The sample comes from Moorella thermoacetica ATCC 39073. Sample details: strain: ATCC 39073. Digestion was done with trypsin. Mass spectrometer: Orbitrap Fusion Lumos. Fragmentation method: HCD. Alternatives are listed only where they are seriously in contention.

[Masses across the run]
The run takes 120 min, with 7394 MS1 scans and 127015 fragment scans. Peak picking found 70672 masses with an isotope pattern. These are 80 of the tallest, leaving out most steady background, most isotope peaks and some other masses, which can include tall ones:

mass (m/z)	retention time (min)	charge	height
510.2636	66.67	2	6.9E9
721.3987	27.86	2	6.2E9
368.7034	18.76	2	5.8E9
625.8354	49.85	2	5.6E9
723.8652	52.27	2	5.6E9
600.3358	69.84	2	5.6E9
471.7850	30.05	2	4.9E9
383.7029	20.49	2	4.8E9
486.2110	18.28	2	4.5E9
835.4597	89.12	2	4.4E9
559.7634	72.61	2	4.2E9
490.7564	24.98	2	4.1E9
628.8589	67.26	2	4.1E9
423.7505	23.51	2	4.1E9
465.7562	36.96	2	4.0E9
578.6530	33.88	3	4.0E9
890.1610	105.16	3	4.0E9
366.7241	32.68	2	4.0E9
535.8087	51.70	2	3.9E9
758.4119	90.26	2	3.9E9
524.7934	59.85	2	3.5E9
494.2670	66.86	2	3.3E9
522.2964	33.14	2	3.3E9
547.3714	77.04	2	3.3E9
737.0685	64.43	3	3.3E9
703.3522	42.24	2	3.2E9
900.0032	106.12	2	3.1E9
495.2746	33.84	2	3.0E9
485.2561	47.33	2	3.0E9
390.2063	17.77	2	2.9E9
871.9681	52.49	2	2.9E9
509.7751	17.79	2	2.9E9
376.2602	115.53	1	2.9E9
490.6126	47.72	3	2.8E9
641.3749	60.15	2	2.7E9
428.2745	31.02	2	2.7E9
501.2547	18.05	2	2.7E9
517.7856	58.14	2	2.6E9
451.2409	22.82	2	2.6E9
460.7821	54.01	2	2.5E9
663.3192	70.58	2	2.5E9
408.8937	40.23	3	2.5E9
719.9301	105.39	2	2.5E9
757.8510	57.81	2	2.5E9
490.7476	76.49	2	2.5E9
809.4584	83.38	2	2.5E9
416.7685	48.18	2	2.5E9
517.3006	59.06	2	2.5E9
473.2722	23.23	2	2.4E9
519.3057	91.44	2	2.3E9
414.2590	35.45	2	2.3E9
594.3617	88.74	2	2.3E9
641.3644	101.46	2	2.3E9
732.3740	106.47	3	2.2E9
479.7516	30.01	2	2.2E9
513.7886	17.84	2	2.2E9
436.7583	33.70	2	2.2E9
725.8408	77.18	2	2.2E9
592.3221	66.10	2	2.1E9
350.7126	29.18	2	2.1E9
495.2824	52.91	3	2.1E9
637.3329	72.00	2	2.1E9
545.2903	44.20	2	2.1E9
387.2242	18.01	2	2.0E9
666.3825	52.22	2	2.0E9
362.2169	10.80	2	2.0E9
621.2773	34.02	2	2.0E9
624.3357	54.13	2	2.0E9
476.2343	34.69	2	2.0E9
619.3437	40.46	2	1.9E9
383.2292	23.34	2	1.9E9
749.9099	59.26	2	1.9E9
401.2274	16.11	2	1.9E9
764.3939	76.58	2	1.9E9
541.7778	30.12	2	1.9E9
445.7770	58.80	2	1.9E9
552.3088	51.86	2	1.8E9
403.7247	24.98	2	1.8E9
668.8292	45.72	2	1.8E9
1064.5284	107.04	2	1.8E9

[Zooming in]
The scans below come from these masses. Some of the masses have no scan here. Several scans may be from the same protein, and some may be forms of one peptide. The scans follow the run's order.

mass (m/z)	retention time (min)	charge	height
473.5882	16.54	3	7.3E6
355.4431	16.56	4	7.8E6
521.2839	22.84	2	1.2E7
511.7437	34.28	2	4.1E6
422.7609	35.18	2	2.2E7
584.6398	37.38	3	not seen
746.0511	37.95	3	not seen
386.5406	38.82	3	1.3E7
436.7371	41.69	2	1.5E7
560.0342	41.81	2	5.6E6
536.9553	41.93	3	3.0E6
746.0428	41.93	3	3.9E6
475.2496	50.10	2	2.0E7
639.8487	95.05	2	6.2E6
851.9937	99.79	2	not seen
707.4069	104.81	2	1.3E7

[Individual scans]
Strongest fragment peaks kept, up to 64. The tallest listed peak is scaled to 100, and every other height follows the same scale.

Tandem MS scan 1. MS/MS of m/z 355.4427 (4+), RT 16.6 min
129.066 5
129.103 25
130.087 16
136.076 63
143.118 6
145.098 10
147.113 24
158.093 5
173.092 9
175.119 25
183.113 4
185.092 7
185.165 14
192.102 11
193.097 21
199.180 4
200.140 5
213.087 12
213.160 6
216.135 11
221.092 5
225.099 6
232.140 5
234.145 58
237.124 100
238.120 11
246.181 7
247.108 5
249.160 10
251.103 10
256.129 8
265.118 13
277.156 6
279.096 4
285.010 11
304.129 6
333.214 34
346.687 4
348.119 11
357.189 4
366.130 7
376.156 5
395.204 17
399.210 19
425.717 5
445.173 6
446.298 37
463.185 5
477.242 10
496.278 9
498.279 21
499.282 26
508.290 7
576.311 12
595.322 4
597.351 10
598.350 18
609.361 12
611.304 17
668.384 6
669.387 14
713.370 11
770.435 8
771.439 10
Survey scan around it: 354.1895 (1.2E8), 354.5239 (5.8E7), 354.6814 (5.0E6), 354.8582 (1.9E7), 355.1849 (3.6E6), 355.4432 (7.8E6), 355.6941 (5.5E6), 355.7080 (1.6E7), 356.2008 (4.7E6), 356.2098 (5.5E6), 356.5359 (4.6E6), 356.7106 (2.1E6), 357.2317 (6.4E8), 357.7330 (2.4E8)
Assigned peaks:
175.12: y1 +R
477.24: y4 +SNT
576.31: y5 +V
713.37: y6 +H
357.19: y6++
425.72: y7++ +H
158.09: y1-NH3
199.18: a2
Suggested sequence: IINIDHHVSNTR [90%]
Apparently also in the isolation window: AGYTAVVSHR/3 at m/z 354.19, with b2 129.07, y3 399.21, y4 498.28, y5 597.35, y6 668.38

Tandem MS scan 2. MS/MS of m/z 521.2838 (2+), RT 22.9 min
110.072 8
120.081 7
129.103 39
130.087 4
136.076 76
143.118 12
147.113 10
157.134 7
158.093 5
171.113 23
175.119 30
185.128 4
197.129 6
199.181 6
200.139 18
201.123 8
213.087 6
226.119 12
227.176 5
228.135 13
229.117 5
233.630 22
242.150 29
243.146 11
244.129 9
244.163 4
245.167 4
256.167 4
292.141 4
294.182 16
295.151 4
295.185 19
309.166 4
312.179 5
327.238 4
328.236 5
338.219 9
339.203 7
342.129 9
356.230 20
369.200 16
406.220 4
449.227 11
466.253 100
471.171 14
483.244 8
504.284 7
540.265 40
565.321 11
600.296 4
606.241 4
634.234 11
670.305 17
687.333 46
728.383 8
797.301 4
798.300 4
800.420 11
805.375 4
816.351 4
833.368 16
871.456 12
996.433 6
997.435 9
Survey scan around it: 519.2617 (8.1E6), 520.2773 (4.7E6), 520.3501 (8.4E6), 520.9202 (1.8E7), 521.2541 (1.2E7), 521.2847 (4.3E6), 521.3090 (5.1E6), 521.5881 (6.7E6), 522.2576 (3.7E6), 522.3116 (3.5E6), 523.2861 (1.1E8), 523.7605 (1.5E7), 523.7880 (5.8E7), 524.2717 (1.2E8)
Assigned peaks:
175.12: y1 +R
312.18: y2 +H
369.20: y3 +G
483.24: y5 +GG
540.27: y6 +G
687.33: y7 +F
800.42: y8 +L
871.46: y9 +A
171.11: b2 +VA
242.15: b3 +A
158.09: y1-NH3
295.15: y2-NH3
670.31: y7-NH3
143.12: a2
256.17: internal AAL
110.07: imm H
120.08: imm F
Suggested sequence: VAALFGGGGHR [99%]
Apparently also in the isolation window: KAPDEEYYVPGHR/3 at m/z 520.92, with b2 200.14, y4 466.25, y5 565.32, y6 728.38, b7 833.37, b8 996.43

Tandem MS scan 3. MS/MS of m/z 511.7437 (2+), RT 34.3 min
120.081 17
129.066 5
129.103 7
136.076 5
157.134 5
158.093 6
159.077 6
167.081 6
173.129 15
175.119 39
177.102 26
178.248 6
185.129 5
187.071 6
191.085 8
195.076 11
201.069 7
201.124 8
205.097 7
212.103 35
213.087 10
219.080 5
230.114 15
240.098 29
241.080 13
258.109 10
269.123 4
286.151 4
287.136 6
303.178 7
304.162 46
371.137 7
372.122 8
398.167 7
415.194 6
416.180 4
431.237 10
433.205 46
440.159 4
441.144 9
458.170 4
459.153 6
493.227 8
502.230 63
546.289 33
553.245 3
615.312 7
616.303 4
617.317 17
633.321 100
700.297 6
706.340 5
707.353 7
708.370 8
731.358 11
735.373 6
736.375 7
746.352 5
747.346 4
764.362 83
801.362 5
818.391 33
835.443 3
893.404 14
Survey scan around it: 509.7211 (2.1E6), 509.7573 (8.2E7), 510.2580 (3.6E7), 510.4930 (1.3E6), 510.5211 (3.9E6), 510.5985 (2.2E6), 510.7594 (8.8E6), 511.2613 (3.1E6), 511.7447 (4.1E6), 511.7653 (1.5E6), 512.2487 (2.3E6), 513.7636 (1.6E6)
Assigned peaks:
175.12: y1 +R
303.18: y2 +Q
431.24: y3 +Q
617.32: y4 +W
731.36: y5 +N
818.39: y6 +S
205.10: b2 +GF
158.09: y1-NH3
286.15: y2-NH3
801.36: y6-NH3
177.10: a2
120.08: imm F
Suggested sequence: GFSNWQQR [99%]

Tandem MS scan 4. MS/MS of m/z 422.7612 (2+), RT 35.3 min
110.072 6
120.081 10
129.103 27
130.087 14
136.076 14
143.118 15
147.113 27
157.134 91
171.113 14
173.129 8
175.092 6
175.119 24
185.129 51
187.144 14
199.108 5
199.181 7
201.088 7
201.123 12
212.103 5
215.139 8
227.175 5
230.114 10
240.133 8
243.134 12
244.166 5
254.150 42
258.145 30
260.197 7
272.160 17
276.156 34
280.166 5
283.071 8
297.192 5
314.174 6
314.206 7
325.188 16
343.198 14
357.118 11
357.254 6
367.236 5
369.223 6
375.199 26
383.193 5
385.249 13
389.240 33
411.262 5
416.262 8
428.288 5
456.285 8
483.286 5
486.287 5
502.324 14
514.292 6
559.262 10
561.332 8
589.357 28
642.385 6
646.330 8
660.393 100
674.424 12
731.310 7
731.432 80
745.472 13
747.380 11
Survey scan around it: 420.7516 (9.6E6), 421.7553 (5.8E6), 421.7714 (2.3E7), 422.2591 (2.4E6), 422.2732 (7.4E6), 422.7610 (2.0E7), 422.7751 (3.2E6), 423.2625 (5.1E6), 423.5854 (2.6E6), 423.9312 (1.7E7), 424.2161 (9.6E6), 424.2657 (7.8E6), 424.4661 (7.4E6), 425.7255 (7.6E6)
Assigned peaks:
147.11: y1 +K
276.16: y2 +E
389.24: y3 +L
502.32: y4 +L
589.36: y5 +S
660.39: y6 +A
731.43: y7 +A
185.13: b2 +LA
343.20: b4 +AS
456.29: b5 +L
129.10: y1-H2O
130.09: y1-NH3
258.15: y2-H2O
642.39: y6-H2O
325.19: b4-H2O
157.13: a2
428.29: a5
173.13: internal SL-CO
199.18: internal LL-CO
201.12: internal SL
212.10: internal AAS-H2O
215.14: internal LE-CO
227.18: internal LL
230.11: internal AAS
243.13: internal LE
254.15: internal ASL-H2O
272.16: internal ASL
314.21: internal SLL
Suggested sequence: LAASLLEK [99%]

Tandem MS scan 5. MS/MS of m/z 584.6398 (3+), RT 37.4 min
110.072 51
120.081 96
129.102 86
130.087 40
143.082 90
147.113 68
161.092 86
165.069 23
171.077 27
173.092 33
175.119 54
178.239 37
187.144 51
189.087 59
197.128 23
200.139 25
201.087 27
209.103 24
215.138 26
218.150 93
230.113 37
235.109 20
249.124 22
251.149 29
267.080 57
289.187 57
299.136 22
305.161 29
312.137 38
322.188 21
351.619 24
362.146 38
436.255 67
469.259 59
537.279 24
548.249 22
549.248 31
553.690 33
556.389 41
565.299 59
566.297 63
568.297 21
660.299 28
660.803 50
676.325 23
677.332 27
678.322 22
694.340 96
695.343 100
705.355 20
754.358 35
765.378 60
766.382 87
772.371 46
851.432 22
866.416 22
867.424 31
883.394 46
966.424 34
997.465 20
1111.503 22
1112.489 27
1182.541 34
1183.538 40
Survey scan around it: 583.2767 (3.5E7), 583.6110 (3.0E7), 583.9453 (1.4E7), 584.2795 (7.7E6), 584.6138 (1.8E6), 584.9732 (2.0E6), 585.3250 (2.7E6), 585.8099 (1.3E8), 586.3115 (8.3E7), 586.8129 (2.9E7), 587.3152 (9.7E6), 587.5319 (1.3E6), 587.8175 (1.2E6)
Assigned peaks:
175.12: y1 +R
1183.54: y10
705.36: y12++ +LL
676.33: b13++
Suggested sequence: LAASLLEKGADM(ox)PLIR with a calcium ion in place of two protons (+37.947 Da) (unlocalised) [20%]; alternatively GLGLSSQELEAFLMEK [10%]
The fragments do not clearly separate these candidates.

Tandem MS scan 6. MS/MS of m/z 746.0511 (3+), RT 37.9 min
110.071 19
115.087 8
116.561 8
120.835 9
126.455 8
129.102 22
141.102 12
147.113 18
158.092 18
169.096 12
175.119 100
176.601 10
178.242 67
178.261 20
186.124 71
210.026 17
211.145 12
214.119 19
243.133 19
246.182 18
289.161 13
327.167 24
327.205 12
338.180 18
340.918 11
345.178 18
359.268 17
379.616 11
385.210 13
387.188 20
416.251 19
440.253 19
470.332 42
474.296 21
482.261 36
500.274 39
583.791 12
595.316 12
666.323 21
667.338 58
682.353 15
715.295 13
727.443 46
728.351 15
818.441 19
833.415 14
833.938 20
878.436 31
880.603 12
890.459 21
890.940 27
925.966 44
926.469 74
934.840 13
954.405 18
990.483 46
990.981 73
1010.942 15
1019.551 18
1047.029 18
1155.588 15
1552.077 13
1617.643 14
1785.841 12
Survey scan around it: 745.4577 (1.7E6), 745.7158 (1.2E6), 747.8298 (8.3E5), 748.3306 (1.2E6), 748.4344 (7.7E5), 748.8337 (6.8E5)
Assigned peaks:
175.12: y1 +R
818.44: y7
1155.59: y10 +HAE
833.42: y15++
890.46: y16++ +N
925.97: y17++ +A
990.48: y18++ +E
1047.03: y19++ +L
385.21: b4
158.09: y1-NH3
682.35: y12-H2O++
115.09: a2
327.21: internal LVN
110.07: imm H
926.47: y17++ 13C
990.98: y18++ 13C
Suggested sequence: AALEANGARPEHAEGLVNYPR selected as M+1 [90%]

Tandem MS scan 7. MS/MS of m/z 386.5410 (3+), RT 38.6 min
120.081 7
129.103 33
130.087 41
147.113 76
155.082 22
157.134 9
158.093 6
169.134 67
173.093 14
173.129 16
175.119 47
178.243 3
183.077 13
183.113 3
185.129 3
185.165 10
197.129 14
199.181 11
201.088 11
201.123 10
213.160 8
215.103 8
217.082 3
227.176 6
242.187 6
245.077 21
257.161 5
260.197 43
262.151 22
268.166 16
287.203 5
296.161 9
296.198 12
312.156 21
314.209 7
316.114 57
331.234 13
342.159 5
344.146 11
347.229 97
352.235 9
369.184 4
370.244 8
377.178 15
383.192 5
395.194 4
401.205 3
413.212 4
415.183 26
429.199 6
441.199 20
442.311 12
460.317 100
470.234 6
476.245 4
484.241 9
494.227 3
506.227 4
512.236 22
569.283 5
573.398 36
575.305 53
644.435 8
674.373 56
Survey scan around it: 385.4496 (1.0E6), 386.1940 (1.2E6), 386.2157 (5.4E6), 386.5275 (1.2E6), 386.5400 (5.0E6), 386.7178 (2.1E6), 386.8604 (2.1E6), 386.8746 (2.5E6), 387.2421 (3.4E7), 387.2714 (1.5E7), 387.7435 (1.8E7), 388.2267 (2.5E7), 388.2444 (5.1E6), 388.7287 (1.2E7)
Assigned peaks:
175.12: y1 +R
262.15: y2 +S
377.18: y3 +D
476.25: y4 +V
342.16: b3 +FGH
569.28: b5 +LN
158.09: y1-NH3
120.08: imm F
Suggested sequence: FGHLNLVDSR [90%]

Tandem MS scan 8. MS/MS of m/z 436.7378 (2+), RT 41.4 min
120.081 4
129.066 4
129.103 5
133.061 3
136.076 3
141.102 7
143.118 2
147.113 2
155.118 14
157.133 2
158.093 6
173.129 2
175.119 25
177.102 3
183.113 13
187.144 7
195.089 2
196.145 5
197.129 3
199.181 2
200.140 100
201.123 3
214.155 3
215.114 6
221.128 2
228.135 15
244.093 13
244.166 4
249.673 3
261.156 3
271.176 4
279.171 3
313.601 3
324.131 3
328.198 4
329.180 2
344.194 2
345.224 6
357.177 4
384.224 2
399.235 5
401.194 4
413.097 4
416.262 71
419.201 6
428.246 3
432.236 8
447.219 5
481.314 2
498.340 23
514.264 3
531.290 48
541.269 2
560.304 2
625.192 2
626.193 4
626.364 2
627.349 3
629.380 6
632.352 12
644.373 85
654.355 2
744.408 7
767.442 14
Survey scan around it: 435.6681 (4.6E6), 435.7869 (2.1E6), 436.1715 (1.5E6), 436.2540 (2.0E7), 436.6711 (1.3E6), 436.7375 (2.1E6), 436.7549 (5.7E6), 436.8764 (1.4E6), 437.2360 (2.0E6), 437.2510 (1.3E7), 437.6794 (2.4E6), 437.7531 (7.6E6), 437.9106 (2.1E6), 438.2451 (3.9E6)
Assigned peaks:
175.12: y1 +R
498.34: y4 +PLI
249.67: y4++
629.38: y5 +M
744.41: y6 +D
129.07: b2 +GA
244.09: b3 +D
158.09: y1-NH3
271.18: y2-NH3
481.31: y4-NH3
Suggested sequence: GADMPLIR [65%]

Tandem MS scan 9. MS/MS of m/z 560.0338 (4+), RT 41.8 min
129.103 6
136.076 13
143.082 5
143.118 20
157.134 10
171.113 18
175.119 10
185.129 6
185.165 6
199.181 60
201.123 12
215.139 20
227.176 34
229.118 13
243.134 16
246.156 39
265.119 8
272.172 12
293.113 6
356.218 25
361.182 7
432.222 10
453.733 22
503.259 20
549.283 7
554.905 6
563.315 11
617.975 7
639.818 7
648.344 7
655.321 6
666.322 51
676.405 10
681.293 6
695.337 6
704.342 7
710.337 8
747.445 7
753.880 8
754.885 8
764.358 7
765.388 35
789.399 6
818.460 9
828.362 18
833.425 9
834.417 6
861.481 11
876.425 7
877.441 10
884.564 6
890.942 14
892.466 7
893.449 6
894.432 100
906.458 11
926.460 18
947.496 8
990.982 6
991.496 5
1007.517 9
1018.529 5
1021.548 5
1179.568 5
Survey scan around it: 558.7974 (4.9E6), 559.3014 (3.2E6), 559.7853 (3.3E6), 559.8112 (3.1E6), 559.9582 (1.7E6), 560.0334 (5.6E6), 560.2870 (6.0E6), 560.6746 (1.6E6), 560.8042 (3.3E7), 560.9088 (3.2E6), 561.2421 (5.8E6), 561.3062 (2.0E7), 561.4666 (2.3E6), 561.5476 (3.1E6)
Assigned peaks:
175.12: y1 +R
272.17: y2 +P
549.28: y4 +NY
648.34: y5 +V
818.46: y7 +GL
947.50: y8 +E
1018.53: y9 +A
833.43: y15++
890.94: y16++ +N(deam)
926.46: y17++ +A
617.98: y17+++
990.98: y18++ +E
143.08: b2 +AA
136.08: imm Y
Suggested sequence: AALEAN(deam)GARPEHAEGLVNYPR selected as M+1 [90%]

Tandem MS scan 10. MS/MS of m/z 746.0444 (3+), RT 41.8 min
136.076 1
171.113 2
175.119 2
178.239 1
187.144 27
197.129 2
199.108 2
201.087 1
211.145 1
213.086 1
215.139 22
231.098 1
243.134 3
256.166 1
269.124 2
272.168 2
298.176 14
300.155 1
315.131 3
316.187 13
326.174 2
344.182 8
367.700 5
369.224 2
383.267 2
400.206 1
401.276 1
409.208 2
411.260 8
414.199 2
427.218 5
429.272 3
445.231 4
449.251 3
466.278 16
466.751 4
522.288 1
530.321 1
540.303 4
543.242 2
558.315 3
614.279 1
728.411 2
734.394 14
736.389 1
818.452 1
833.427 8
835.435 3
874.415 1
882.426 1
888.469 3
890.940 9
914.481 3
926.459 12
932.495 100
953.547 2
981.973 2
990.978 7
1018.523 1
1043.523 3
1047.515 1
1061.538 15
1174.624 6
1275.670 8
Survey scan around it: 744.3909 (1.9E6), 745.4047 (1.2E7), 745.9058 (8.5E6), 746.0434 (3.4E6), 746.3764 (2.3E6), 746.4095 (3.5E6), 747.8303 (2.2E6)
Assigned peaks:
175.12: y1 +R
272.17: y2 +P
818.45: y7
1018.52: y9 +AE
833.43: y15++
890.94: y16++ +N(deam)
926.46: y17++ +A
990.98: y18++ +E
1047.52: y19++ +L
256.17: b3 +AAL
882.43: y16-NH3++
981.97: y18-H2O++
136.08: imm Y
Suggested sequence: AALEAN(deam)GARPEHAEGLVNYPR [90%]

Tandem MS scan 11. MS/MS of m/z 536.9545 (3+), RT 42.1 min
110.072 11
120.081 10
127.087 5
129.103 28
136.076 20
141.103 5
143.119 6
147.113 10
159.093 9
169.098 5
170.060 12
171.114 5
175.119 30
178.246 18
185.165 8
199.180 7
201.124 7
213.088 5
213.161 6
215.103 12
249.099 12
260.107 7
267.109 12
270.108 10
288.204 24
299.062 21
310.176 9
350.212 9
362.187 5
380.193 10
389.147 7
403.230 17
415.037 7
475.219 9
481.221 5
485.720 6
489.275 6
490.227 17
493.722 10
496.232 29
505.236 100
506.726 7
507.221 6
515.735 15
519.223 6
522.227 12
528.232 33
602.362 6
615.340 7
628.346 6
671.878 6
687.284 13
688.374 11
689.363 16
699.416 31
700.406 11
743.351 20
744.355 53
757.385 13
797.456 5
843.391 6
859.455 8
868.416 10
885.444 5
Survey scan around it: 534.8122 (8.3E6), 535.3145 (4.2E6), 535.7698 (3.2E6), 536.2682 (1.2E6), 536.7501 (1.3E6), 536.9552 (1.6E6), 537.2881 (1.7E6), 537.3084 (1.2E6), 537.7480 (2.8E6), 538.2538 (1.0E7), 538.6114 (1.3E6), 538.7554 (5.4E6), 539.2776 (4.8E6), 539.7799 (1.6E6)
Assigned peaks:
175.12: y1 +R
288.20: y2 +I
489.28: y4 +NS
602.36: y5 +L
699.42: y6 +P
350.21: y6++
615.34: y10++
671.88: y11++ +L
267.11: b2 +EH
380.19: b3 +L
249.10: b2-H2O
362.19: b3-H2O
110.07: imm H
159.09: imm W
Suggested sequence: EHLWESKPLNSIR [99%]

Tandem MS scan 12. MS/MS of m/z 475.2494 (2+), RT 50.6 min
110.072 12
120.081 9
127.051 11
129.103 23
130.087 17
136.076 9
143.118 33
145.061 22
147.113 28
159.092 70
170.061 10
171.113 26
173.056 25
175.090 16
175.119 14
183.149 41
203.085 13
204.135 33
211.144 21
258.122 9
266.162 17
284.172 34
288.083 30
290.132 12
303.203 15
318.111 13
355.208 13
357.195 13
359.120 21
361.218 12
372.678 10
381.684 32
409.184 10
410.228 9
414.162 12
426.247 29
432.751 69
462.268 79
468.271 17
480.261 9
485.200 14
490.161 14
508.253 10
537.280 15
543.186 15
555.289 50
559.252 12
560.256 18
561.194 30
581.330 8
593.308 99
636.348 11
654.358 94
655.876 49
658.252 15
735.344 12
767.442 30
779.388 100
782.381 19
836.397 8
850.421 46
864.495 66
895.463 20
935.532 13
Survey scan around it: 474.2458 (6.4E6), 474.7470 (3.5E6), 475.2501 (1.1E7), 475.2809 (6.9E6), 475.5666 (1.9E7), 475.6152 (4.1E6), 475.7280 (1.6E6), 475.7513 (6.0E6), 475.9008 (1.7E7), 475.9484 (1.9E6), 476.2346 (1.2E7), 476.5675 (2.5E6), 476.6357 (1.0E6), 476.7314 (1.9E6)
Assigned peaks:
175.12: y1 +R
361.22: y3 +VS
462.27: y4 +T
593.31: y5 +M
779.39: y6 +W
850.42: y7 +A
171.11: b2 +VA
357.20: b3 +W
381.68: y6-NH3++
143.12: a2
159.09: imm W
Suggested sequence: VAWMTVSR [99%]

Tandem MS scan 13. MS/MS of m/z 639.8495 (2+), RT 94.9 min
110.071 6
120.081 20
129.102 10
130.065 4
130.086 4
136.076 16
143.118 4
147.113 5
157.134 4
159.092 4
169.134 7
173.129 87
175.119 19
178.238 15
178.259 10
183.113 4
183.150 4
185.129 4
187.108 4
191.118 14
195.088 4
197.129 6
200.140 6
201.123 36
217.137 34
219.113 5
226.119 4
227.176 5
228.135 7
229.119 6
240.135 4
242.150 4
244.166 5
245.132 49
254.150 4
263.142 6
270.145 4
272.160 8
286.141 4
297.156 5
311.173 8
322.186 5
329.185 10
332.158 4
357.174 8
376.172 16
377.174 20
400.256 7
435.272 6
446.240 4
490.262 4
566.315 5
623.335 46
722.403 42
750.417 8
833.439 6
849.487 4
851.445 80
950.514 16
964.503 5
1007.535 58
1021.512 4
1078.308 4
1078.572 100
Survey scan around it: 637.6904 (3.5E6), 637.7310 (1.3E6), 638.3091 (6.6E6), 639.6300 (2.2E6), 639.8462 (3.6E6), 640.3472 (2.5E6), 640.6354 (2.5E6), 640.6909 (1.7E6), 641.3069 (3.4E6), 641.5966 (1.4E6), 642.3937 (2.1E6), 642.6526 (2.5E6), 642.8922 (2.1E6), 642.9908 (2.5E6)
Assigned peaks:
175.12: y1 +R
322.19: y2 +F
435.27: y3 +L
566.32: y4 +M
623.34: y5 +G
722.40: y6 +V
851.45: y7 +E
950.51: y8 +V
1007.54: y9 +G
1078.57: y10 +A
201.12: b2 +SI
272.16: b3 +A
329.19: b4 +G
833.44: y7-H2O
183.11: b2-H2O
254.15: b3-H2O
311.17: b4-H2O
173.13: a2
244.17: a3
157.13: internal IA-CO
185.13: internal IA
217.14: internal ML-CO
228.14: internal AGV
229.12: internal VE
242.15: internal IAG
245.13: internal ML
286.14: internal GVE
357.17: internal AGVE
120.08: imm F
Suggested sequence: SIAGVEVGMLFR [99%]

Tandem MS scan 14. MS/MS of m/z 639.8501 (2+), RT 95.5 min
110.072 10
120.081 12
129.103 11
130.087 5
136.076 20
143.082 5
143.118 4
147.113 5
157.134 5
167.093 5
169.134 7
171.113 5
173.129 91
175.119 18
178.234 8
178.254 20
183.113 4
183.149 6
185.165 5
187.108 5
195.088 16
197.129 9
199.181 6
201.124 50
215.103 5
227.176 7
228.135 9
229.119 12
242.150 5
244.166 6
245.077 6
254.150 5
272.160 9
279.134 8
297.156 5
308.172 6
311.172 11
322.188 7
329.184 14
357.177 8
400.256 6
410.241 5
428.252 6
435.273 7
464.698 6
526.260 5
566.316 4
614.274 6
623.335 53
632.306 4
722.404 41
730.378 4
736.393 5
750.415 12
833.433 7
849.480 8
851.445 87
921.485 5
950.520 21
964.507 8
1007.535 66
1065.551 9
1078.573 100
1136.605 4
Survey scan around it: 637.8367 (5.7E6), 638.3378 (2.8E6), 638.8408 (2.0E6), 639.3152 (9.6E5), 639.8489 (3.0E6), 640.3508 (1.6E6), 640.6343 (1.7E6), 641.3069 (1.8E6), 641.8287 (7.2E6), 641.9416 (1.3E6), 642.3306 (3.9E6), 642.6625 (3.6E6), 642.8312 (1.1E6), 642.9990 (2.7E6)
Same precursor as scan 13. Shared peaks include scan 13's y3, y4, y5, y6, y7, y8, y9 and y10.
Assigned peaks:
175.12: y1 +R
322.19: y2 +F
435.27: y3 +L
566.32: y4 +M
623.34: y5 +G
722.40: y6 +V
851.45: y7 +E
950.52: y8 +V
1007.54: y9 +G
1078.57: y10 +A
201.12: b2 +SI
272.16: b3 +A
329.18: b4 +G
428.25: b5 +V
833.43: y7-H2O
183.11: b2-H2O
254.15: b3-H2O
311.17: b4-H2O
410.24: b5-H2O
173.13: a2
244.17: a3
400.26: a5
228.14: internal AGV
229.12: internal VE
242.15: internal IAG
357.18: internal AGVE
120.08: imm F
Suggested sequence: SIAGVEVGMLFR [99%]

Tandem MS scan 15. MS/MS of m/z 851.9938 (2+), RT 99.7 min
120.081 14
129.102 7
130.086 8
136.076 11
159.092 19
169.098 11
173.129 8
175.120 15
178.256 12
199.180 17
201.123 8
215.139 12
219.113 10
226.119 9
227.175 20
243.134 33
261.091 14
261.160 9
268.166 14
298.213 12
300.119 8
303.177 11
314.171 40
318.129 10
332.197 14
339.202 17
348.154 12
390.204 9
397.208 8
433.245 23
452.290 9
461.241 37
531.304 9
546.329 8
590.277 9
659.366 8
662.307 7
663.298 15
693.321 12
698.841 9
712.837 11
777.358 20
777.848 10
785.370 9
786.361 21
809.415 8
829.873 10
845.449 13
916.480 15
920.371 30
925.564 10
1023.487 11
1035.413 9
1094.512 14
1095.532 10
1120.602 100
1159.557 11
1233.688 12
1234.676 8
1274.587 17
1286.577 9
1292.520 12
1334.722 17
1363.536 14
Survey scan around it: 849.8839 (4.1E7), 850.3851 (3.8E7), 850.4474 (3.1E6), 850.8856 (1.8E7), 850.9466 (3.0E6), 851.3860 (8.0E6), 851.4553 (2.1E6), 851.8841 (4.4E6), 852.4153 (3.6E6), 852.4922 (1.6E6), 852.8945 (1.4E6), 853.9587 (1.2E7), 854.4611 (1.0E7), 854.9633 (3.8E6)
Assigned peaks:
175.12: y1 +R
809.42: y7
1120.60: y10 +PTL
1233.69: y11 +L
1334.72: y12 +T
227.18: b2 +LL
298.21: b3 +A
659.37: y12-NH3++
452.29: b5-H2O
199.18: a2
136.08: imm Y
Suggested sequence: LLAATLPTLTLAYEGR [90%]

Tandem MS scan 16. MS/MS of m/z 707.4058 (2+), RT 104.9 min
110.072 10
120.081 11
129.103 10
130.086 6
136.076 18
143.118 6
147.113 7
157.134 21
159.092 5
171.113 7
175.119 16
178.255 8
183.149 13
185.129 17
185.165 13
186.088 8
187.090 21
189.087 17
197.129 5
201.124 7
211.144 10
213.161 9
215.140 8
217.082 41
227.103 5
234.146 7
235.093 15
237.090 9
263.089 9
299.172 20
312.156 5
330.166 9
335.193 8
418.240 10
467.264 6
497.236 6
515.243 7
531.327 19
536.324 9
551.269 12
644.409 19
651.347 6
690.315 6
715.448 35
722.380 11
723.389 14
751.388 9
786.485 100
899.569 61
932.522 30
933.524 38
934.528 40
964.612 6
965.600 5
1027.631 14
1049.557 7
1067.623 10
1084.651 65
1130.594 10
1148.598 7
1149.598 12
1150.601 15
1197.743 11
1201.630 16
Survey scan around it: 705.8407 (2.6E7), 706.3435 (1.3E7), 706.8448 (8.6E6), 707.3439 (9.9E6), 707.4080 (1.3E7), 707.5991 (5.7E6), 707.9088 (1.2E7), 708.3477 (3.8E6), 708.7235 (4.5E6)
Assigned peaks:
175.12: y1 +R
418.24: y4 +ATA
531.33: y5 +L
644.41: y6 +I
715.45: y7 +A
786.49: y8 +A
899.57: y9 +I
1027.63: y10 +Q
1084.65: y11 +G
1197.74: y12 +I
217.08: b2 +SE
330.17: b3 +I
515.24: b5 +GQ
312.16: b3-H2O
497.24: b5-H2O
189.09: a2
143.12: internal IG-CO
157.13: internal IA-CO
171.11: internal IG
185.13: internal IA
186.09: internal GQ
299.17: internal IGQ
Suggested sequence: SEIGQIAAILATAR [99%]

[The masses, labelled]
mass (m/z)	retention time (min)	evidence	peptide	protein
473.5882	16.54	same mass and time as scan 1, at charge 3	IINIDHHVSNTR	Phosphoesterase, RecJ-like protein (Q2RJM3)
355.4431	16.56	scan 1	IINIDHHVSNTR	Phosphoesterase, RecJ-like protein (Q2RJM3)
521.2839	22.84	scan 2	VAALFGGGGHR	Phosphoesterase, RecJ-like protein (Q2RJM3)
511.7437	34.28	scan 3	GFSNWQQR	Phosphoesterase, RecJ-like protein (Q2RJM3)
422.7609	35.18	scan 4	LAASLLEK	Phosphoesterase, RecJ-like protein (Q2RJM3)
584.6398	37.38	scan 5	LAASLLEKGADM(ox)PLIR + a calcium ion in place of two protons (+37.947 Da) (site open) (only a guess)	Phosphoesterase, RecJ-like protein (Q2RJM3), if the peptide is right
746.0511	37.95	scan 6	AALEANGARPEHAEGLVNYPR selected as M+1	Phosphoesterase, RecJ-like protein (Q2RJM3)
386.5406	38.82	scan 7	FGHLNLVDSR	Phosphoesterase, RecJ-like protein (Q2RJM3)
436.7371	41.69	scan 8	GADMPLIR (uncertain)	Phosphoesterase, RecJ-like protein (Q2RJM3), if the peptide is right
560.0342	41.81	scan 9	AALEAN(deam)GARPEHAEGLVNYPR selected as M+1	Phosphoesterase, RecJ-like protein (Q2RJM3)
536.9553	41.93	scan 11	EHLWESKPLNSIR	Phosphoesterase, RecJ-like protein (Q2RJM3)
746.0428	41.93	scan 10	AALEAN(deam)GARPEHAEGLVNYPR	Phosphoesterase, RecJ-like protein (Q2RJM3)
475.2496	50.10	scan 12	VAWMTVSR	Phosphoesterase, RecJ-like protein (Q2RJM3)
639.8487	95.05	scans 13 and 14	SIAGVEVGMLFR	Phosphoesterase, RecJ-like protein (Q2RJM3)
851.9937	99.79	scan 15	LLAATLPTLTLAYEGR	Phosphoesterase, RecJ-like protein (Q2RJM3)
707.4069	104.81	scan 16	SEIGQIAAILATAR	Phosphoesterase, RecJ-like protein (Q2RJM3)

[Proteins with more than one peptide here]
- Scans 1, 2, 3, 4, 6, 7, 9, 10, 11, 12, 13, 14, 15 and 16: 11 peptides of Phosphoesterase, RecJ-like protein (Moth_1052, Q2RJM3). These scans cover residues 4-17, 97-104, 108-129, 179-186, 195-264 and 286-296 of its 322 residues. Scans 5 and 8 may belong here too.